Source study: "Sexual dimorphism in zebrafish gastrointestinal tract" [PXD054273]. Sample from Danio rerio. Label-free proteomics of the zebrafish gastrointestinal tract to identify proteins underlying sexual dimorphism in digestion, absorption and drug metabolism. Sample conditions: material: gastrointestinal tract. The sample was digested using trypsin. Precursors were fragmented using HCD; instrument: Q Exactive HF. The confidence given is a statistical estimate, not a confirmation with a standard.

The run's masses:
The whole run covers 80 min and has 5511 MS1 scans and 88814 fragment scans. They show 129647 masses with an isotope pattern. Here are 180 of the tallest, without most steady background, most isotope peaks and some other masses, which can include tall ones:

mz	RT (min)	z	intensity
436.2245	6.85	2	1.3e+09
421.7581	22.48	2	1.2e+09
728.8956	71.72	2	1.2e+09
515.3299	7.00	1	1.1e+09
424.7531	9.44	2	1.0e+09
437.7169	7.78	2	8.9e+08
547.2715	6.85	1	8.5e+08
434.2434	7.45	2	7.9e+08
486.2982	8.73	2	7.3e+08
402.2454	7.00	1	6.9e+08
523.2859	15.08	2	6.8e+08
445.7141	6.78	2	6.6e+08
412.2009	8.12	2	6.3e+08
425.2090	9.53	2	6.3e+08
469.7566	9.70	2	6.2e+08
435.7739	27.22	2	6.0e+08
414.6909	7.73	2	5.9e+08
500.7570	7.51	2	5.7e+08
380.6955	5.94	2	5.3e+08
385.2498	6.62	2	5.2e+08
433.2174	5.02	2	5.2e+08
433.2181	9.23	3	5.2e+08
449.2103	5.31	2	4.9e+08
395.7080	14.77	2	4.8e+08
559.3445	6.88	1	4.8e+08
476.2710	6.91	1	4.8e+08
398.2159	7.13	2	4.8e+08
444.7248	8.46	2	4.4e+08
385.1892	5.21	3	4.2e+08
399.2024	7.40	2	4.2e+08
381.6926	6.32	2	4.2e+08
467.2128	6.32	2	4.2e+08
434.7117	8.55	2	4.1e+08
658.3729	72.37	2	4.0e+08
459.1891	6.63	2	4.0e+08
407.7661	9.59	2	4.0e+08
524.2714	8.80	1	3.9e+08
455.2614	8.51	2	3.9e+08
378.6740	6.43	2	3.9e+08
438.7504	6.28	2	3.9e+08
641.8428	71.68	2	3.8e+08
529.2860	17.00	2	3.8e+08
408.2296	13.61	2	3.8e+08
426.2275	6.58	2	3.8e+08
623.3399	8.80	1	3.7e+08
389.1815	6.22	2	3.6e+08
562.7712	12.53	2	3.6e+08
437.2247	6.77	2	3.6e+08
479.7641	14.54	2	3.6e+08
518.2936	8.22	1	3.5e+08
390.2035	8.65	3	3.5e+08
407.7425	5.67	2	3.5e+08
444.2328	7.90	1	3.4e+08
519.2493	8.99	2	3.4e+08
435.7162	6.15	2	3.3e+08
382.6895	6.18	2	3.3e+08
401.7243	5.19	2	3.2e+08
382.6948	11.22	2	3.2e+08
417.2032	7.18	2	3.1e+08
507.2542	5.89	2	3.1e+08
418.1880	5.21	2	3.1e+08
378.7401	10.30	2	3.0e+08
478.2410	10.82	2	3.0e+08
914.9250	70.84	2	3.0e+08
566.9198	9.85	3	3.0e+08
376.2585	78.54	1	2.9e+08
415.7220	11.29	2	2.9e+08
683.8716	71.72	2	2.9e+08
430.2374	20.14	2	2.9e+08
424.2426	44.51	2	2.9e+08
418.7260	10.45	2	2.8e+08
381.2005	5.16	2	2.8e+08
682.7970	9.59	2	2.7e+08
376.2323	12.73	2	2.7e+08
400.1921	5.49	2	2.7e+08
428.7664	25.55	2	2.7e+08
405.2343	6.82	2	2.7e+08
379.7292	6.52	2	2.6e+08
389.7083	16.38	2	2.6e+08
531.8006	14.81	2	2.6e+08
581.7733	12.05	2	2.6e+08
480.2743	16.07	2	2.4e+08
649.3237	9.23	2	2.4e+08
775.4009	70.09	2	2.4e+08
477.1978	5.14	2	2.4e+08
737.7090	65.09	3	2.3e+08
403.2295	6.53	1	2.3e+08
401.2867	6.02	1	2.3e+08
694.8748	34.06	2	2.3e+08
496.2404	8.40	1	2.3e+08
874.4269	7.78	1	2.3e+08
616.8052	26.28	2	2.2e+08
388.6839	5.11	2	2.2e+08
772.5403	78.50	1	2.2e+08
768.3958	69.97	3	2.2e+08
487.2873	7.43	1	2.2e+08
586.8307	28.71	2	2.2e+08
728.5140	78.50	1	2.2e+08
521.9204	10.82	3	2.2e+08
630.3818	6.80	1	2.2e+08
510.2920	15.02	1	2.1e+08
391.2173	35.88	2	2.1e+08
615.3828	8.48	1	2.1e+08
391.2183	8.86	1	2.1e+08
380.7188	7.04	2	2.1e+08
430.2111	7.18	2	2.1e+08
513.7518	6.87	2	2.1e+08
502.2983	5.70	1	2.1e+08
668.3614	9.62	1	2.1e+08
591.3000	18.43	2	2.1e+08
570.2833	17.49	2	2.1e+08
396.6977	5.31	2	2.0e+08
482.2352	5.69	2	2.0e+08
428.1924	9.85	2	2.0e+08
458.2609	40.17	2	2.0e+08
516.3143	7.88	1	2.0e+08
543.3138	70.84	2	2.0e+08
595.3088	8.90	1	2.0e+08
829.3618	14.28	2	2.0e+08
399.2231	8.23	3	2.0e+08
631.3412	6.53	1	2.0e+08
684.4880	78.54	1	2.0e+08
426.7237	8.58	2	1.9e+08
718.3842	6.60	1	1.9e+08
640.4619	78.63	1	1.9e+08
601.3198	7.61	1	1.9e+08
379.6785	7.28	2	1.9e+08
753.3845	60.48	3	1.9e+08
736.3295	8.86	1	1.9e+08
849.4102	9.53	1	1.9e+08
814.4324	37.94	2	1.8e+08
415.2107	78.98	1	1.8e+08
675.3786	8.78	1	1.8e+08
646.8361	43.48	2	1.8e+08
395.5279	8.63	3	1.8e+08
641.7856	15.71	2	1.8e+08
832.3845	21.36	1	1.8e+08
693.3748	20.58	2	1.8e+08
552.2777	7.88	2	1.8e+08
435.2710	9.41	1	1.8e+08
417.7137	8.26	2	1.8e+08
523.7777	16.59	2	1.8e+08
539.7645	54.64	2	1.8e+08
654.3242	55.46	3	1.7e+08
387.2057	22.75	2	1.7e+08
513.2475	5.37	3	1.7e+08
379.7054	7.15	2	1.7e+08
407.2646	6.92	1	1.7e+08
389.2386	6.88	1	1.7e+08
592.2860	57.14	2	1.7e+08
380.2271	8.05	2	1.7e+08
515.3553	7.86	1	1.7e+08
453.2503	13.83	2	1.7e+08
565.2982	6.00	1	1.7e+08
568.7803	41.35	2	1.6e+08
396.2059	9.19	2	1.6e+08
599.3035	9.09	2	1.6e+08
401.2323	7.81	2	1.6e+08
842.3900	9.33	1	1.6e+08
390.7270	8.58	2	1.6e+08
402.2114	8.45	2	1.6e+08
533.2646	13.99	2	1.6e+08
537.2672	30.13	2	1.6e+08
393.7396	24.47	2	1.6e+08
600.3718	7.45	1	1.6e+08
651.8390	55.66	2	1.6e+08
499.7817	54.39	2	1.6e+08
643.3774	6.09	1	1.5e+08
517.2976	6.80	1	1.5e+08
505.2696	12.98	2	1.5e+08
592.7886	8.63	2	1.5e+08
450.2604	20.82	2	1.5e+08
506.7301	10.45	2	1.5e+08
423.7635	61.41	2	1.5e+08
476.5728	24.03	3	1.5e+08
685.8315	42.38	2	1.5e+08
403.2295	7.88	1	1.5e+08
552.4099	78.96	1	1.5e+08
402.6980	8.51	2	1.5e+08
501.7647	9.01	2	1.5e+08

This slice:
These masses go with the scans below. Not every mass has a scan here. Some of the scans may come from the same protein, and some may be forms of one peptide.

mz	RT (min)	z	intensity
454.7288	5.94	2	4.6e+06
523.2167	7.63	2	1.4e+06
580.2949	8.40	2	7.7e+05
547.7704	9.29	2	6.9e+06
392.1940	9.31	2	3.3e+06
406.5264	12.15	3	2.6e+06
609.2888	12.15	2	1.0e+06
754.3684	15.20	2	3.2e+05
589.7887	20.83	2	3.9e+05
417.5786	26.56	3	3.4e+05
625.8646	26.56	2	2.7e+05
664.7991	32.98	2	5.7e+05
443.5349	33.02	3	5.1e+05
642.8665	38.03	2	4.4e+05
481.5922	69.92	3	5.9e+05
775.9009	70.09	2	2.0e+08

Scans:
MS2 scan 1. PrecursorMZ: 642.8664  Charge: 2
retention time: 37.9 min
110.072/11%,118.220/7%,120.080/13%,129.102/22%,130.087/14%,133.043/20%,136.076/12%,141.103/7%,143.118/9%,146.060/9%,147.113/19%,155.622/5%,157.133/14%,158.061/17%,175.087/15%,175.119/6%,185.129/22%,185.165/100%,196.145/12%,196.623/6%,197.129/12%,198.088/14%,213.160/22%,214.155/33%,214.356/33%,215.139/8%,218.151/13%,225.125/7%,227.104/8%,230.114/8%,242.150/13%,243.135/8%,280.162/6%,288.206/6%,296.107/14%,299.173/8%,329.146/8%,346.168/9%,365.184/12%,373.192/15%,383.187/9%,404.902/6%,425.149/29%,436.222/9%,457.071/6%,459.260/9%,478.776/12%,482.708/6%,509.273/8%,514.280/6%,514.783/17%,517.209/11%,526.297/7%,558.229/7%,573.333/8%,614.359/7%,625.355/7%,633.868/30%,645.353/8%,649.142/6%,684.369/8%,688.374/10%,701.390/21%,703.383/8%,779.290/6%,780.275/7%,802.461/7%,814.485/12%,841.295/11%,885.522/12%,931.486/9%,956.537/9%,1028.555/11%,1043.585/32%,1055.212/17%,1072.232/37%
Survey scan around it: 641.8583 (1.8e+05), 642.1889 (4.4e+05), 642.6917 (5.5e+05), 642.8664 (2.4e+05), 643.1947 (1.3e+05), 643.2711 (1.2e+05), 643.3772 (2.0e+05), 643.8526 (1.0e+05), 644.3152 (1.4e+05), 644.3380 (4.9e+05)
Candidate: QIGTALQNLQAK (confidence 99%)
Source protein: a variant or close relative of Vinculin (vclb, A0A0S2I7K2)
Ion assignments: 129.102 = y1-H2O; 130.087 = y1-NH3; 147.113 = y1; 214.155 = a2; 218.151 = y2; 225.125 = b2-NH3; 230.114 = int GTA; 242.150 = b2; 299.173 = b3; 383.187 = b4-NH3; 573.333 = y5; 633.868 = precursor-H2O(2+); 684.369 = y6-NH3; 701.390 = y6; 814.485 = y7; 885.522 = y8; 1043.585 = y10

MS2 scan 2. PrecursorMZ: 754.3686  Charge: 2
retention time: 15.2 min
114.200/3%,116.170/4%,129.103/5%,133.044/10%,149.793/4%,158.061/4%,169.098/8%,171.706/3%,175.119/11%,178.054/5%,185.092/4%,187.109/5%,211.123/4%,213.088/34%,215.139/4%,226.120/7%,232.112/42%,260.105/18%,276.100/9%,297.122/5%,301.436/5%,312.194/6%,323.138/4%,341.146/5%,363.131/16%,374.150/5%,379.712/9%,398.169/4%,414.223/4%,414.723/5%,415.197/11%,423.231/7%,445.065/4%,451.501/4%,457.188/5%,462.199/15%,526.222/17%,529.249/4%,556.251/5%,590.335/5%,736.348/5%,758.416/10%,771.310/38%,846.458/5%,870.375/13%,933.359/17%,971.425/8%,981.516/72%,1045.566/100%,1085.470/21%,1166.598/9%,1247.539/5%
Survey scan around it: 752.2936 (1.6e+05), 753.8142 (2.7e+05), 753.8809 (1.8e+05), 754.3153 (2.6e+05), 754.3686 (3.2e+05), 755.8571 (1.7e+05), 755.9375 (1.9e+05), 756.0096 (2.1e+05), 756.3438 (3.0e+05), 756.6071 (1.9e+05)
Candidate: DPQGQPGGPGEQAIR isolated at M+1 (confidence 70%) or another sequence or form (confidence 30%)
Source protein: Vinculin (vclb, A0A0S2I7K2), if the peptide is right
Ion assignments: 175.119 = y1; 185.092 = a2; 213.088 = b2; 323.138 = b3-H2O; 341.146 = b3; 398.169 = b4; 414.223 = y8(2+); 414.723 = y8(2+) isotope; 526.222 = b5; 981.516 = y10; 1166.598 = y12

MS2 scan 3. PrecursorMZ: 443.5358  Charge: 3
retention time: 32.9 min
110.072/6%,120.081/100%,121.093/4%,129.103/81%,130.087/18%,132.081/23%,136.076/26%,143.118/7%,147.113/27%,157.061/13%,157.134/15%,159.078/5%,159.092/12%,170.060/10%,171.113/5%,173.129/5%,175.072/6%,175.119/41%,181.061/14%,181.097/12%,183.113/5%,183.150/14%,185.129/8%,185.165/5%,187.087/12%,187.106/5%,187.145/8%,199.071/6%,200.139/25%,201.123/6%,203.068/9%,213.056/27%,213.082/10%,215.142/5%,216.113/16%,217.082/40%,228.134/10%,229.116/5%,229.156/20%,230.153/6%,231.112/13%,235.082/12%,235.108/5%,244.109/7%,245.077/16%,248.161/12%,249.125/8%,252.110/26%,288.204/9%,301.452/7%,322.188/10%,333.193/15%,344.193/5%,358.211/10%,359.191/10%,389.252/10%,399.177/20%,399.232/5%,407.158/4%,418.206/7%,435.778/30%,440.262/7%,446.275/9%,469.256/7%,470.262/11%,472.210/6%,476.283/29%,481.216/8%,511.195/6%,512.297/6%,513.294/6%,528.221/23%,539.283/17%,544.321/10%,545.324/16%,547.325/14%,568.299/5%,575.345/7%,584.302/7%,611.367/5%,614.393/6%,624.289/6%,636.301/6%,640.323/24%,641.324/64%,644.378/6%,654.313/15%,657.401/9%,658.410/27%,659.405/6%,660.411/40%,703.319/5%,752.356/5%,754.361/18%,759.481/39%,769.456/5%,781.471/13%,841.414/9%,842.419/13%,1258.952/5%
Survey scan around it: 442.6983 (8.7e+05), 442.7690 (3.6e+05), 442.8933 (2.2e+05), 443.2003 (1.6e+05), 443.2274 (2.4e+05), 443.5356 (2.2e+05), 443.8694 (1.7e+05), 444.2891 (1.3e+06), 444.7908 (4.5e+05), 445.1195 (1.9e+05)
Candidate: NHFEFDYQTK (confidence 99%)
Source protein: Asparagine synthetase [glutamine-hydrolyzing] (asns, A3KQK2)
Ion assignments: 110.072 = imm. H; 120.081 = imm. F; 129.103 = y1-H2O; 130.087 = y1-NH3; 136.076 = imm. Y; 147.113 = y1; 230.153 = y2-H2O; 235.082 = b2-NH3; 248.161 = y2; 252.110 = b2; 358.211 = y3-H2O; 359.191 = y3-NH3; 399.177 = b3; 407.158 = int DYQ; 511.195 = b4-NH3; 528.221 = b4; 539.283 = y4; 636.301 = y5-H2O; 654.313 = y5

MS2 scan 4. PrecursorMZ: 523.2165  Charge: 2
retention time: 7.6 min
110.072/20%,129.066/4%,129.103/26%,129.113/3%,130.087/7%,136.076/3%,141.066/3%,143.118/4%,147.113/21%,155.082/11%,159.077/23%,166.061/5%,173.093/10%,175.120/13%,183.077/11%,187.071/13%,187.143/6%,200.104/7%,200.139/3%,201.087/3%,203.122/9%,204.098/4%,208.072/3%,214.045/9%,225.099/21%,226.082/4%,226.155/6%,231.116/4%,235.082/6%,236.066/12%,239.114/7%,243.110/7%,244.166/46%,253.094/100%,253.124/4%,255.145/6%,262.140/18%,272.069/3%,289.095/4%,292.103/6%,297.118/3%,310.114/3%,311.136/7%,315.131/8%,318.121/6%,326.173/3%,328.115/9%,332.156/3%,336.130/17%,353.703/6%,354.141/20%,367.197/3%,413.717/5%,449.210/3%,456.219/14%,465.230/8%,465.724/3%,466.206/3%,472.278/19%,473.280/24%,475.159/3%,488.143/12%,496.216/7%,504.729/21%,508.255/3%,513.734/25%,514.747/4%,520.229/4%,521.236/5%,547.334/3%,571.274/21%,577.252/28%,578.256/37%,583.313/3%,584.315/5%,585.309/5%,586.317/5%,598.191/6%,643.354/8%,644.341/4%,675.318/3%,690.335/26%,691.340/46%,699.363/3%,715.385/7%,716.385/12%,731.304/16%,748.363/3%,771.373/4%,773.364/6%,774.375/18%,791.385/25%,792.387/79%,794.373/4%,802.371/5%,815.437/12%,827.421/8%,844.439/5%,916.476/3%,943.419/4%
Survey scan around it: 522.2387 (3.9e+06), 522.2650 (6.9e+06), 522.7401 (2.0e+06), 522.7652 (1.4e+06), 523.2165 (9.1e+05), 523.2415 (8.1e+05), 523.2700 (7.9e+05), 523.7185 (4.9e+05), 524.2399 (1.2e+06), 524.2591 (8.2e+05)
Candidate: DAQC[Carbamidomethyl]PDDPK (confidence 90%)
Source protein: Sister chromatid cohesion protein PDS5 homolog A (pds5a, A1L1F4)
Ion assignments: 129.103 = y1-H2O; 130.087 = y1-NH3; 147.113 = y1; 159.077 = a2; 187.071 = b2; 226.155 = y2-H2O; 244.166 = y2; 297.118 = b3-H2O; 315.131 = b3; 475.159 = b4; 571.274 = y5; 731.304 = y6
Probable second peptide in the scan: DHTLGGQC[Carbamidomethyl]R, 2+, precursor 522.24. Ions: 175.120 = y1; 253.094 = b2; 354.141 = b3; 520.229 = y4; 577.252 = y5; 690.335 = y6; 791.385 = y7

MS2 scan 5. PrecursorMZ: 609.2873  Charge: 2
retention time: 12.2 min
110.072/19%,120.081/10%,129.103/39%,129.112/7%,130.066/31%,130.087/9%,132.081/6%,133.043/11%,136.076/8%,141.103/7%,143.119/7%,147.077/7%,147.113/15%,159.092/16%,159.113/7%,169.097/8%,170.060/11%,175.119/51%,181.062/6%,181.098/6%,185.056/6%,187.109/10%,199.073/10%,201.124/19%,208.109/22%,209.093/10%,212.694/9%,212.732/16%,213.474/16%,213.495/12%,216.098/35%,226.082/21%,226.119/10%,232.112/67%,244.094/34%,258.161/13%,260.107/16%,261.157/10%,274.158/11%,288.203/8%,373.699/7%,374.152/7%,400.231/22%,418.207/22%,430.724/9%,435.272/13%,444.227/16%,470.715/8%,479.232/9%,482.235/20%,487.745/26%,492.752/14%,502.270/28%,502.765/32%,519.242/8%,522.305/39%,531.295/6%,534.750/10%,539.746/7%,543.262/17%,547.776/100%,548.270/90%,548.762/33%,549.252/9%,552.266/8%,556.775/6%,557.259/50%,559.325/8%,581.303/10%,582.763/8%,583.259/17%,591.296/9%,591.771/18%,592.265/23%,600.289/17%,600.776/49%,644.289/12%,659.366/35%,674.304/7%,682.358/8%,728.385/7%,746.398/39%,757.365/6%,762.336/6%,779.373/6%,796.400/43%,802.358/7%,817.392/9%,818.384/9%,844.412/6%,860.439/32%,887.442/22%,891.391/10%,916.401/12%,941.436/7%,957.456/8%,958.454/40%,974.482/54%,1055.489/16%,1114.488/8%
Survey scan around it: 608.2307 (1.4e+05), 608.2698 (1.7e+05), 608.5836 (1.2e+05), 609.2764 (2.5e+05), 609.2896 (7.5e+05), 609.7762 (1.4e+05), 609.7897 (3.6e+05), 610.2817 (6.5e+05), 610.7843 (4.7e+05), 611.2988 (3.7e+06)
Candidate: NENNSHSFLR (confidence 99%)
Source protein: Sister chromatid cohesion protein PDS5 homolog A (pds5a, A1L1F4)
Ion assignments: 110.072 = imm. H; 120.081 = imm. F; 129.112 = imm. R; 175.119 = y1; 216.098 = a2; 226.082 = b2-H2O; 244.094 = b2; 288.203 = y2; 373.699 = y6(2+); 430.724 = y7(2+); 435.272 = y3; 479.232 = y8-NH3(2+); 487.745 = y8(2+); 522.305 = y4; 543.262 = y9-H2O(2+); 552.266 = y9(2+); 600.776 = precursor-NH3(2+); 659.366 = y5; 728.385 = y6-H2O; 746.398 = y6; 860.439 = y7; 957.456 = y8-NH3; 974.482 = y8

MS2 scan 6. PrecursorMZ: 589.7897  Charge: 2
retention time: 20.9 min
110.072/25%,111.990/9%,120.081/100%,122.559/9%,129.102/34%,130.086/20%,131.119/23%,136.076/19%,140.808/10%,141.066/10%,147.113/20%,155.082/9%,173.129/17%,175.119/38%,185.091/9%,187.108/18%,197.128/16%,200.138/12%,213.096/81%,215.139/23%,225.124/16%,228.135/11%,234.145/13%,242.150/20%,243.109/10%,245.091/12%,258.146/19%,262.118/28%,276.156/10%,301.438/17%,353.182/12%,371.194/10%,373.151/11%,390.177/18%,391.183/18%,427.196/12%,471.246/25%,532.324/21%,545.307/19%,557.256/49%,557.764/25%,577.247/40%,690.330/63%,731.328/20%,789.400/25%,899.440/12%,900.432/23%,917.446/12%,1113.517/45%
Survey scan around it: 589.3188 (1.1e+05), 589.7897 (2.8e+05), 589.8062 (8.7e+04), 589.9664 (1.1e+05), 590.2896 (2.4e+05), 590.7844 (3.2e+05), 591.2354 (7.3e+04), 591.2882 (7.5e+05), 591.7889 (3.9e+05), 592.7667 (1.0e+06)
Candidate: FNQVLGEDEK (confidence 99%)
Source protein: Sister chromatid cohesion protein PDS5 homolog A (pds5a, A1L1F4)
Ion assignments: 120.081 = imm. F; 129.102 = y1-H2O; 130.086 = y1-NH3; 147.113 = y1; 245.091 = b2-NH3; 258.146 = y2-H2O; 262.118 = b2; 276.156 = y2; 373.151 = b3-NH3; 390.177 = b3; 391.183 = y3; 577.247 = y5; 690.330 = y6; 789.400 = y7; 899.440 = y8-H2O; 900.432 = y8-NH3

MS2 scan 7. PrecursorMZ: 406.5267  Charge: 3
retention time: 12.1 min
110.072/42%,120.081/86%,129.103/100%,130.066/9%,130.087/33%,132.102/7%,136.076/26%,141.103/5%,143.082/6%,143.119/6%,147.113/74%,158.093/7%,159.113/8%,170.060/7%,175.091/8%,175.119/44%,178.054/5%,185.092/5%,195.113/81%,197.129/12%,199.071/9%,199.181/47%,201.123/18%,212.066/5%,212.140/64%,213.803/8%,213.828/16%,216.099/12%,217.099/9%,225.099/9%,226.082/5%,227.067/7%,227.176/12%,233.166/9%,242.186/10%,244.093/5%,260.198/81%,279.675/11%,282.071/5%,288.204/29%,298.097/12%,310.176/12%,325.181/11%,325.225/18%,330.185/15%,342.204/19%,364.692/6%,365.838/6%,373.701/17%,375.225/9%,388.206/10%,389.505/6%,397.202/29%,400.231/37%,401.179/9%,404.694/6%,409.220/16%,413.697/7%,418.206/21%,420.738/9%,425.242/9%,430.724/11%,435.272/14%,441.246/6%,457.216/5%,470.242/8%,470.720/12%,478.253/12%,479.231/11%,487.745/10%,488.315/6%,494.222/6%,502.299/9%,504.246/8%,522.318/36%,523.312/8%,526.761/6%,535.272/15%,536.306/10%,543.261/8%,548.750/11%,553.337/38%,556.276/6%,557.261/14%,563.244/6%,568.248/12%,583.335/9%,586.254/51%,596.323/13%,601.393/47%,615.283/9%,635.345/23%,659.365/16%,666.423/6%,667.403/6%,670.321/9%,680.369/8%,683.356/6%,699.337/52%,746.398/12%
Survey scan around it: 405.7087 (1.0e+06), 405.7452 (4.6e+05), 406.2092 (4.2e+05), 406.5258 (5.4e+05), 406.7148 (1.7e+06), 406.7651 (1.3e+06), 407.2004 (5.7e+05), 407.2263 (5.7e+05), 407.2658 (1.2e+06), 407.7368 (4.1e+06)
The same neutral mass as scan 5, in a different charge state and at about the same time. The peaks in common include scan 5's y1, y2, y3, y5, y6, y6(2+), y7(2+) and y8(2+).
Candidate: NENNSHSFLR (confidence 99%)
Source protein: Sister chromatid cohesion protein PDS5 homolog A (pds5a, A1L1F4)
Ion assignments: 110.072 = imm. H; 120.081 = imm. F; 158.093 = y1-NH3; 175.119 = y1; 216.099 = a2; 226.082 = b2-H2O; 227.067 = b2-NH3; 244.093 = b2; 288.204 = y2; 330.185 = y5(2+); 364.692 = y6-H2O(2+); 373.701 = y6(2+); 430.724 = y7(2+); 435.272 = y3; 479.231 = y8-NH3(2+); 487.745 = y8(2+); 543.261 = y9-H2O(2+); 659.365 = y5; 746.398 = y6

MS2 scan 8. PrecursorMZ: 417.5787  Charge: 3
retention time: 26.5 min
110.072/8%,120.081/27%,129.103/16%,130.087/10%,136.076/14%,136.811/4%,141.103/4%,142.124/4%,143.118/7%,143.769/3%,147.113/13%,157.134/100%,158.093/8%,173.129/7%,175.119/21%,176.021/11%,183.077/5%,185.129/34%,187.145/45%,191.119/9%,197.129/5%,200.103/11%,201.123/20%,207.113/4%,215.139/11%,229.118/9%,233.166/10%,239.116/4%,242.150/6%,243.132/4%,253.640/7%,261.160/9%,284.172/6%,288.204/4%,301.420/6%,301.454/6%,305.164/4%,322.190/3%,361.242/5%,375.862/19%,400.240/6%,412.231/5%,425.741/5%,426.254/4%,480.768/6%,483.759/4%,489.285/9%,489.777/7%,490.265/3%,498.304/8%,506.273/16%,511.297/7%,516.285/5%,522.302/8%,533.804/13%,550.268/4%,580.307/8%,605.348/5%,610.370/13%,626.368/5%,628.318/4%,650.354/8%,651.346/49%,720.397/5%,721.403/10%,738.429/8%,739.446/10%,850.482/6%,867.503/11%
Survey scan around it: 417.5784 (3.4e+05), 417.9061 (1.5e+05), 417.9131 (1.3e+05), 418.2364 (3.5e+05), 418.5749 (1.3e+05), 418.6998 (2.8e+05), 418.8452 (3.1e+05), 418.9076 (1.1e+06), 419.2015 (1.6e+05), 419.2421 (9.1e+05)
Candidate: AIAQQLQHTLK (confidence 99%)
Source protein: Vinculin (vclb, A0A0S2I7K2)
Ion assignments: 110.072 = imm. H; 129.103 = y1-H2O; 130.087 = y1-NH3; 147.113 = y1; 157.134 = a2; 185.129 = b2; 361.242 = y3; 425.741 = y7-NH3(2+); 489.285 = y8-H2O(2+); 489.777 = y8-NH3(2+); 498.304 = y4; 533.804 = y9(2+); 626.368 = y5; 739.446 = y6; 850.482 = y7-NH3; 867.503 = y7

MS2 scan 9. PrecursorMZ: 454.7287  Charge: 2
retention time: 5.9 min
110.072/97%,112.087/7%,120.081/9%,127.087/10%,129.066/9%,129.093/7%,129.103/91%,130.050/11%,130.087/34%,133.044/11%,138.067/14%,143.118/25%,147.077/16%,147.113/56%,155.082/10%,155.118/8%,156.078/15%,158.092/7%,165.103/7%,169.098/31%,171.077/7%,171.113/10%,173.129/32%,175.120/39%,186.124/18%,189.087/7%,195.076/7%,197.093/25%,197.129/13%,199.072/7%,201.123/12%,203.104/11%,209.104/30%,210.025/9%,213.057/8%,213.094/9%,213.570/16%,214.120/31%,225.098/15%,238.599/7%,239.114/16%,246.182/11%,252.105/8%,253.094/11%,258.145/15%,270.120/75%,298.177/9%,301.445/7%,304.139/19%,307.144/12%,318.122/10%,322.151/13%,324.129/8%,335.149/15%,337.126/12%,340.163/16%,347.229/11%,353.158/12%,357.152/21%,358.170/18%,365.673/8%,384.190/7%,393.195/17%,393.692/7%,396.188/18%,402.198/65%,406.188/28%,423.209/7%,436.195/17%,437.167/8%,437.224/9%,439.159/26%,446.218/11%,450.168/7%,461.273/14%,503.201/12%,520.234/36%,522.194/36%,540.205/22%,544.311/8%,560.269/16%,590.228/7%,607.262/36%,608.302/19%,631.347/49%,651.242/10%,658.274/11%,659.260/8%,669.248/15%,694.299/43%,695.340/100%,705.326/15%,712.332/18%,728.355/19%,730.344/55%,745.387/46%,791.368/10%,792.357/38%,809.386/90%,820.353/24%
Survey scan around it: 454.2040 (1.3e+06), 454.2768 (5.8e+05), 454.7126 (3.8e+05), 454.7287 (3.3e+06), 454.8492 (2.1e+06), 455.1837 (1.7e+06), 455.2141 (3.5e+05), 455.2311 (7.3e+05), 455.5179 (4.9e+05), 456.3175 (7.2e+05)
Candidate: VNSM[Oxidation]NTVK (confidence 99%)
Source protein: Vinculin (vclb, A0A0S2I7K2)
Ion assignments: 129.103 = y1-H2O; 130.087 = y1-NH3; 147.113 = y1; 186.124 = a2; 197.093 = b2-NH3; 214.120 = b2; 246.182 = y2; 347.229 = y3; 384.190 = b4-CH4SO; 396.188 = y7-H2O(2+); 446.218 = precursor-NH3(2+); 450.168 = int SM[Oxidation]NT; 461.273 = y4; 544.311 = y5-CH4SO; 608.302 = y5; 631.347 = y6-CH4SO; 695.340 = y6; 745.387 = y7-CH4SO; 791.368 = y7-H2O; 792.357 = y7-NH3; 809.386 = y7

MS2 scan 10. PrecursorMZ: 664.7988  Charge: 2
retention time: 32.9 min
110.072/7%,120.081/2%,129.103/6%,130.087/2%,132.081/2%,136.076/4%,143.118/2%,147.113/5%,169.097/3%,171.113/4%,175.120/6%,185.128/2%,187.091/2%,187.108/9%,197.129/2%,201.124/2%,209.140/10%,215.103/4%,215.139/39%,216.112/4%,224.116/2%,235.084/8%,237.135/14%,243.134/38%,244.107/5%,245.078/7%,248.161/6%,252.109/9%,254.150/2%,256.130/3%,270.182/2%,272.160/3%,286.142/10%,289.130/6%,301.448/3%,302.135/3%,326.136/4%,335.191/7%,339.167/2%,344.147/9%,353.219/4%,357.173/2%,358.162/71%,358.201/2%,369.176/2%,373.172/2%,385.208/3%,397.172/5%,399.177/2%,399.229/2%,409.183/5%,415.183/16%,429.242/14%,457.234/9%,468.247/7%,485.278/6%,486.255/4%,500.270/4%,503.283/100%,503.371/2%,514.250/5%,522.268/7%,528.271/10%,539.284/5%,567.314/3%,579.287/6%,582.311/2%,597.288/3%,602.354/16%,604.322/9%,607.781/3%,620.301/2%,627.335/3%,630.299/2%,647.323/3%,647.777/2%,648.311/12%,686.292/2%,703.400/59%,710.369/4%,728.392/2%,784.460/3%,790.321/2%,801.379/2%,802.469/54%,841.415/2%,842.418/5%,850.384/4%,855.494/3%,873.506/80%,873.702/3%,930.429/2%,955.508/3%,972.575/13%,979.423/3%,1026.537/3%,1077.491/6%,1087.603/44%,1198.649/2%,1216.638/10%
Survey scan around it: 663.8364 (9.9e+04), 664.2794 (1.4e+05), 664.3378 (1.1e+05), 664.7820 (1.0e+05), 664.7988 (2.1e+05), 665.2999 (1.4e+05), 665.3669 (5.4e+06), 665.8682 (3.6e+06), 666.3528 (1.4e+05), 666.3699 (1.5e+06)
Same neutral mass as scan 3, at another charge and at about the same time. The peaks in common include that scan's b2, b3, y1, y2 and y4.
Candidate: NHFEFDYQTK (confidence 90%)
Source protein: Asparagine synthetase [glutamine-hydrolyzing] (asns, A3KQK2)
Ion assignments: 110.072 = imm. H; 120.081 = imm. F; 129.103 = y1-H2O; 130.087 = y1-NH3; 136.076 = imm. Y; 147.113 = y1; 224.116 = a2; 235.084 = b2-NH3; 248.161 = y2; 252.109 = b2; 399.177 = b3; 539.284 = y4; 607.781 = y9(2+); 790.321 = b6; 801.379 = y6; 930.429 = y7; 1077.491 = y8
Probable second peptide in the scan: SDVAIDDVSLHR, 2+, precursor 663.84. Ions: 175.120 = y1; 302.135 = b3; 373.172 = b4; 486.255 = b5; 841.415 = y7

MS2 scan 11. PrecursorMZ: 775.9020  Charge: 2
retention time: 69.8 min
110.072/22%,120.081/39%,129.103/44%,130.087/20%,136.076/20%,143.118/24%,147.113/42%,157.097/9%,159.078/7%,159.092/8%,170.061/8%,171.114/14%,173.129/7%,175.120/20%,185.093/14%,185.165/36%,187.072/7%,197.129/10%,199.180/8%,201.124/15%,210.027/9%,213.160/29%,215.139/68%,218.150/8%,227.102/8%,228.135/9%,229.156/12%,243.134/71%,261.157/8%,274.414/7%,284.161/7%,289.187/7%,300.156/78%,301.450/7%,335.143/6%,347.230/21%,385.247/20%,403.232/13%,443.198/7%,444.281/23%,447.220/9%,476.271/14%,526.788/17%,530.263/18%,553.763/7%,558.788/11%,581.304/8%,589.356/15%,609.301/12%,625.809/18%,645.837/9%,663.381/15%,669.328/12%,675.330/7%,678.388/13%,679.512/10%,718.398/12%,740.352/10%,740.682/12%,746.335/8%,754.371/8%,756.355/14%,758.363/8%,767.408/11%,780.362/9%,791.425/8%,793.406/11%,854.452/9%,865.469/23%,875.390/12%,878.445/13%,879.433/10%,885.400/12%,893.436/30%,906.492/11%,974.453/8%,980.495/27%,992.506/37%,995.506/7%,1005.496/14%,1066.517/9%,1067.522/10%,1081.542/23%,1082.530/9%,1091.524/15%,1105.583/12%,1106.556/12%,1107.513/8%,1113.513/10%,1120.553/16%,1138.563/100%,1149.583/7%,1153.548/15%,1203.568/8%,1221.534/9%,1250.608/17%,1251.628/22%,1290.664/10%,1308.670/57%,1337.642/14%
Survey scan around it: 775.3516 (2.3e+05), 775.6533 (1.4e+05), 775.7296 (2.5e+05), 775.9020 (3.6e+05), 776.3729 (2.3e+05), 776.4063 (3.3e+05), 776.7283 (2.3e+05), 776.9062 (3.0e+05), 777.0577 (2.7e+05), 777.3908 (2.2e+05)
Candidate: LEGLGTDFELETVK (confidence 99%)
Source protein: Asparagine synthetase [glutamine-hydrolyzing] (asns, A3KQK2)
Ion assignments: 120.081 = imm. F; 129.103 = y1-H2O; 130.087 = y1-NH3; 143.118 = int GL-CO; 147.113 = y1; 159.078 = int GT; 171.114 = int GL; 173.129 = int TV-CO; 187.072 = int EG; 201.124 = int TV; 215.139 = a2; 228.135 = int GLG; 229.156 = y2-NH3; 243.134 = b2; 300.156 = b3; 347.230 = y3; 476.271 = y4; 589.356 = y5; 645.837 = y12-H2O(2+); 718.398 = y6; 865.469 = y7; 980.495 = y8; 1081.542 = y9; 1120.553 = y10-H2O; 1138.563 = y10; 1290.664 = y12-H2O; 1308.670 = y12
Probable second peptide in the scan: VLSPSC[Carbamidomethyl]LDSFPSLK, 2+, precursor 775.40. Ions: 213.160 = b2; 444.281 = y4; 793.406 = y7; 906.492 = y8; 1203.568 = b11; 1250.608 = y11; 1337.642 = y12

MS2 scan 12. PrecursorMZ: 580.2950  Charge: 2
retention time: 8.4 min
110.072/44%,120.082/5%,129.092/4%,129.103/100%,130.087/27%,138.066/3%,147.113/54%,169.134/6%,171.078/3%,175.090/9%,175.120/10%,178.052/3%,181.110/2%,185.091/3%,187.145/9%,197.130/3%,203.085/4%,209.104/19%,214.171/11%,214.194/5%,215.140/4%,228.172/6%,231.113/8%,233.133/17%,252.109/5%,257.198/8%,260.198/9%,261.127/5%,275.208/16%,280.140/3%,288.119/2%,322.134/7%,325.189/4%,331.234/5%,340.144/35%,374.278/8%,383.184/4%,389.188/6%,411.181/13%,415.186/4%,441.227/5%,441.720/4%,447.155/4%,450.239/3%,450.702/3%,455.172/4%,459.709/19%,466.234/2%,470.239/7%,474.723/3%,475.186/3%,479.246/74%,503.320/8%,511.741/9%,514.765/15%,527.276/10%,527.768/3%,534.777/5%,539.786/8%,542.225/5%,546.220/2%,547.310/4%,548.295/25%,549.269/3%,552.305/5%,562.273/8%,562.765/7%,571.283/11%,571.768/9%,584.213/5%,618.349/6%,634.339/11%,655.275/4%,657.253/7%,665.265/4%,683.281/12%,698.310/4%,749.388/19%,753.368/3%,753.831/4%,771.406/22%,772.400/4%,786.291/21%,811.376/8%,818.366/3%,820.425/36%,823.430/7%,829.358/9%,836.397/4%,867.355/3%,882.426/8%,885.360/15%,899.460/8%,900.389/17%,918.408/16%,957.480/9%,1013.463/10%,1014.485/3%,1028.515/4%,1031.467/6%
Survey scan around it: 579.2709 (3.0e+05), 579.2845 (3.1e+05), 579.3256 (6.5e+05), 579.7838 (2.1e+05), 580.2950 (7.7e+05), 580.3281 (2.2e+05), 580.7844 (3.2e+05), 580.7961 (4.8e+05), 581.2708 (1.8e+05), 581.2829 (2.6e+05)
Candidate: M[Oxidation]LQHSSEALK (confidence 99%)
Source protein: Tetraspanin-31 (tspan31, Q7ZUB3)
Ion assignments: 110.072 = imm. H; 129.103 = y1-H2O; 130.087 = y1-NH3; 147.113 = y1; 197.130 = b2-CH4SO; 233.133 = a2; 260.198 = y2; 261.127 = b2; 288.119 = int SEA; 325.189 = b3-CH4SO; 331.234 = y3; 389.188 = b3; 415.186 = b7(2+); 441.227 = y8-H2O(2+); 441.720 = y8-NH3(2+); 450.239 = y8(2+); 450.702 = b8(2+); 547.310 = y5; 548.295 = precursor-CH4SO(2+); 571.283 = precursor-H2O(2+); 571.768 = precursor-NH3(2+); 634.339 = y6; 683.281 = b6-NH3; 771.406 = y7; 829.358 = b7; 836.397 = b8-CH4SO; 882.426 = y8-NH3; 899.460 = y8; 900.389 = b8; 1013.463 = b9
Probable second peptide in the scan: MAHAMDEVKK, 2+, precursor 580.28. Ions: 203.085 = b2; 275.208 = y2; 340.144 = b3; 374.278 = y3; 411.181 = b4; 503.320 = y4; 542.225 = b5; 618.349 = y5; 657.253 = b6; 749.388 = y6; 786.291 = b7; 820.425 = y7; 885.360 = b8; 957.480 = y8

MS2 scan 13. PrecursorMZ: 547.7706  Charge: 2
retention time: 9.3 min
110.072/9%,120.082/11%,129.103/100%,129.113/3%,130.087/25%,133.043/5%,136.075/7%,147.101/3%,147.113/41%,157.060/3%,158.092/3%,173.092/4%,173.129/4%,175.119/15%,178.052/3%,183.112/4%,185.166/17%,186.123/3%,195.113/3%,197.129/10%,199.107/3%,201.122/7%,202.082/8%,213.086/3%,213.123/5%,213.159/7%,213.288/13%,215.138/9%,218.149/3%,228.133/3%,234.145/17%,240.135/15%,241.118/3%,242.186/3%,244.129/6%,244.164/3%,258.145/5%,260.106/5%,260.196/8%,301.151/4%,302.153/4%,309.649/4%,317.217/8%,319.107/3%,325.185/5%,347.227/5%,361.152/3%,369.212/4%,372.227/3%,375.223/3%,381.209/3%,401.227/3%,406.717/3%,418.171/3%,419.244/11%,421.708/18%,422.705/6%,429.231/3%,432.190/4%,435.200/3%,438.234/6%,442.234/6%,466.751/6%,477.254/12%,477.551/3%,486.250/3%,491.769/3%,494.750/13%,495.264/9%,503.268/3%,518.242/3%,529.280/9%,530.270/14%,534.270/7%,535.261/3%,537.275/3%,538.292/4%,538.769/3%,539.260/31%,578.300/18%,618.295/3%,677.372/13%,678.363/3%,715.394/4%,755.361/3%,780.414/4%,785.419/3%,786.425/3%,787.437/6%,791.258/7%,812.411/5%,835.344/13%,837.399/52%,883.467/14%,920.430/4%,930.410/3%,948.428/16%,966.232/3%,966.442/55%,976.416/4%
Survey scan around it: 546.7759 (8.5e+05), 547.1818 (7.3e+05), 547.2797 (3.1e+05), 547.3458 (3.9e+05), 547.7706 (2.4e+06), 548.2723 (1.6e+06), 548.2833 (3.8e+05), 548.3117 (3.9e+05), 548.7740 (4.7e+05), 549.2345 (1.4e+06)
Candidate: KEC[Carbamidomethyl]VTC[Carbamidomethyl]GLK (confidence 99%)
Source protein: Tetraspanin-31 (tspan31, Q7ZUB3)
Ion assignments: 129.103 = y1-H2O; 130.087 = y1-NH3; 133.043 = imm. C(cam); 147.113 = y1; 240.135 = b2-H2O; 241.118 = b2-NH3; 242.186 = y2-H2O; 258.145 = b2; 260.196 = y2; 309.649 = b5(2+); 317.217 = y3; 319.107 = int TC[Carbamidomethyl]G; 361.152 = int C[Carbamidomethyl]VT; 418.171 = b3; 432.190 = int TC[Carbamidomethyl]GL; 477.254 = y4; 538.769 = precursor-H2O(2+); 539.260 = precursor-NH3(2+); 578.300 = y5; 618.295 = b5; 677.372 = y6; 835.344 = b7; 837.399 = y7; 920.430 = a8; 930.410 = b8-H2O; 948.428 = b8; 966.442 = y8

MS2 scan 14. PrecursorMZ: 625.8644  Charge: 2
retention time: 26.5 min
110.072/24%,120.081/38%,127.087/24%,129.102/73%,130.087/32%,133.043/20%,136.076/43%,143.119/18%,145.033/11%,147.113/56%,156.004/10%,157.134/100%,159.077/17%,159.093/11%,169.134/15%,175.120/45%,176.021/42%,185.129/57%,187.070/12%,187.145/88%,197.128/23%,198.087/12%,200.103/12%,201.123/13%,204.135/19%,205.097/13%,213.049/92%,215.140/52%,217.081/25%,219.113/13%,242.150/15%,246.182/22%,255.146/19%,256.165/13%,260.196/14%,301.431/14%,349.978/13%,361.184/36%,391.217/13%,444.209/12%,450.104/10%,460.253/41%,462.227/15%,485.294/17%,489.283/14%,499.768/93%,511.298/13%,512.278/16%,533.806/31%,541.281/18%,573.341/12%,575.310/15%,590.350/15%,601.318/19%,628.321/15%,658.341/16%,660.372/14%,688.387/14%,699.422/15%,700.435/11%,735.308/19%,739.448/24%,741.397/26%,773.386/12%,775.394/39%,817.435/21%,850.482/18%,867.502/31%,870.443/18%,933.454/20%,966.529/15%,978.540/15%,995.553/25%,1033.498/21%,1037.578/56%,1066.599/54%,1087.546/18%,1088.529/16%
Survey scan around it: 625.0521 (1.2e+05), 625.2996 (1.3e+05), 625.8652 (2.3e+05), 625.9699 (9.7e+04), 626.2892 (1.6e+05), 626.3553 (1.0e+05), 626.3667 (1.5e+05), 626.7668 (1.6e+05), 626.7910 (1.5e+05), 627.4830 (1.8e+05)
Same neutral mass as scan 8, in a different charge state and at about the same time. Recurring here: that scan's b2, y1, y6, y7 and y9(2+).
Candidate: AIAQQLQHTLK (confidence 99%)
Source protein: Vinculin (vclb, A0A0S2I7K2)
Ion assignments: 110.072 = imm. H; 129.102 = y1-H2O; 130.087 = y1-NH3; 147.113 = y1; 157.134 = a2; 185.129 = b2; 256.165 = b3; 260.196 = y2; 489.283 = y8-H2O(2+); 512.278 = b5; 533.806 = y9(2+); 590.350 = y10(2+); 739.448 = y6; 850.482 = y7-NH3; 867.502 = y7; 978.540 = y8-NH3; 995.553 = y8; 1066.599 = y9

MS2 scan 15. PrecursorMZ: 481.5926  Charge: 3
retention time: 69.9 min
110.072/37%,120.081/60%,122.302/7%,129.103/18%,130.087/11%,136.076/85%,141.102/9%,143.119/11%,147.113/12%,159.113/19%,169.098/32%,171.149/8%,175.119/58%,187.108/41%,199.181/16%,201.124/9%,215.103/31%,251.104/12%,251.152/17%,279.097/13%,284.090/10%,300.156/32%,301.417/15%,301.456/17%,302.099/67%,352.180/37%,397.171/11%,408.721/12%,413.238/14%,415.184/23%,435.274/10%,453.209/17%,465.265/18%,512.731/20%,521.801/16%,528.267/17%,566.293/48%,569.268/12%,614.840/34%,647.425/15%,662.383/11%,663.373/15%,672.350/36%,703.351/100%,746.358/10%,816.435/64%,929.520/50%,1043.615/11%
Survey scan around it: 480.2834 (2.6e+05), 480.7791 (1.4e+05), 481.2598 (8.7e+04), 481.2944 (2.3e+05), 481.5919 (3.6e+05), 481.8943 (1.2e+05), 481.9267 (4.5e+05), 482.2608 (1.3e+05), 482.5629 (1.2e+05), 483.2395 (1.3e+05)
Candidate: VDGEILLHLYDR (confidence 99%)
Source protein: Asparagine synthetase [glutamine-hydrolyzing] (asns, A3KQK2)
Ion assignments: 110.072 = imm. H; 136.076 = imm. Y; 175.119 = y1; 187.108 = a2; 215.103 = b2; 251.104 = int YD-CO; 251.152 = int LH; 279.097 = int YD; 284.090 = int DGE-H2O; 300.156 = int GEI; 302.099 = int DGE; 352.180 = y5(2+); 408.721 = y6(2+); 413.238 = int GEIL; 415.184 = int DGEI; 453.209 = y3; 465.265 = y7(2+); 521.801 = y8(2+); 566.293 = y4; 614.840 = y10(2+); 672.350 = y11(2+); 703.351 = y5; 816.435 = y6; 929.520 = y7

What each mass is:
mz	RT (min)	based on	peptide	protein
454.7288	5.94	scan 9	VNSM[Oxidation]NTVK	vclb
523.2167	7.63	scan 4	DAQC[Carbamidomethyl]PDDPK	pds5a
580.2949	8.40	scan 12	M[Oxidation]LQHSSEALK	tspan31
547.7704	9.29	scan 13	KEC[Carbamidomethyl]VTC[Carbamidomethyl]GLK	tspan31
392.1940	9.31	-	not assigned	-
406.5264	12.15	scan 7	NENNSHSFLR	pds5a
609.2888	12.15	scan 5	NENNSHSFLR	pds5a
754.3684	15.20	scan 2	DPQGQPGGPGEQAIR isolated at M+1 (uncertain)	vclb, if the peptide is right
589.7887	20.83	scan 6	FNQVLGEDEK	pds5a
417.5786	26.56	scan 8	AIAQQLQHTLK	vclb
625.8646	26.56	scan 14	AIAQQLQHTLK	vclb
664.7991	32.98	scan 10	NHFEFDYQTK	asns
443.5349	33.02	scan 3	NHFEFDYQTK	asns
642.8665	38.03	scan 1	QIGTALQNLQAK	a variant or close relative of vclb
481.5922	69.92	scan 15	VDGEILLHLYDR	asns
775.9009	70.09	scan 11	LEGLGTDFELETVK	asns

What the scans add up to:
- Scans 1, 8, 9 and 14: 3 peptides of Vinculin (vclb, A0A0S2I7K2) or of its close relatives. Scan 2 may belong here too.
- Scans 3, 10, 11 and 15: 3 peptides of Asparagine synthetase [glutamine-hydrolyzing] (asns, A3KQK2). These scans cover residues 86-107 and 218-231 of its 560 residues.
- Scans 4, 5, 6 and 7: 3 peptides of Sister chromatid cohesion protein PDS5 homolog A (pds5a, A1L1F4). These scans cover residues 554-563, 1037-1046 and 1057-1065 of its 1320 residues.
- Scans 12 and 13: 2 peptides of Tetraspanin-31 (tspan31, Q7ZUB3). These scans cover residues 157-175 of its 212 residues.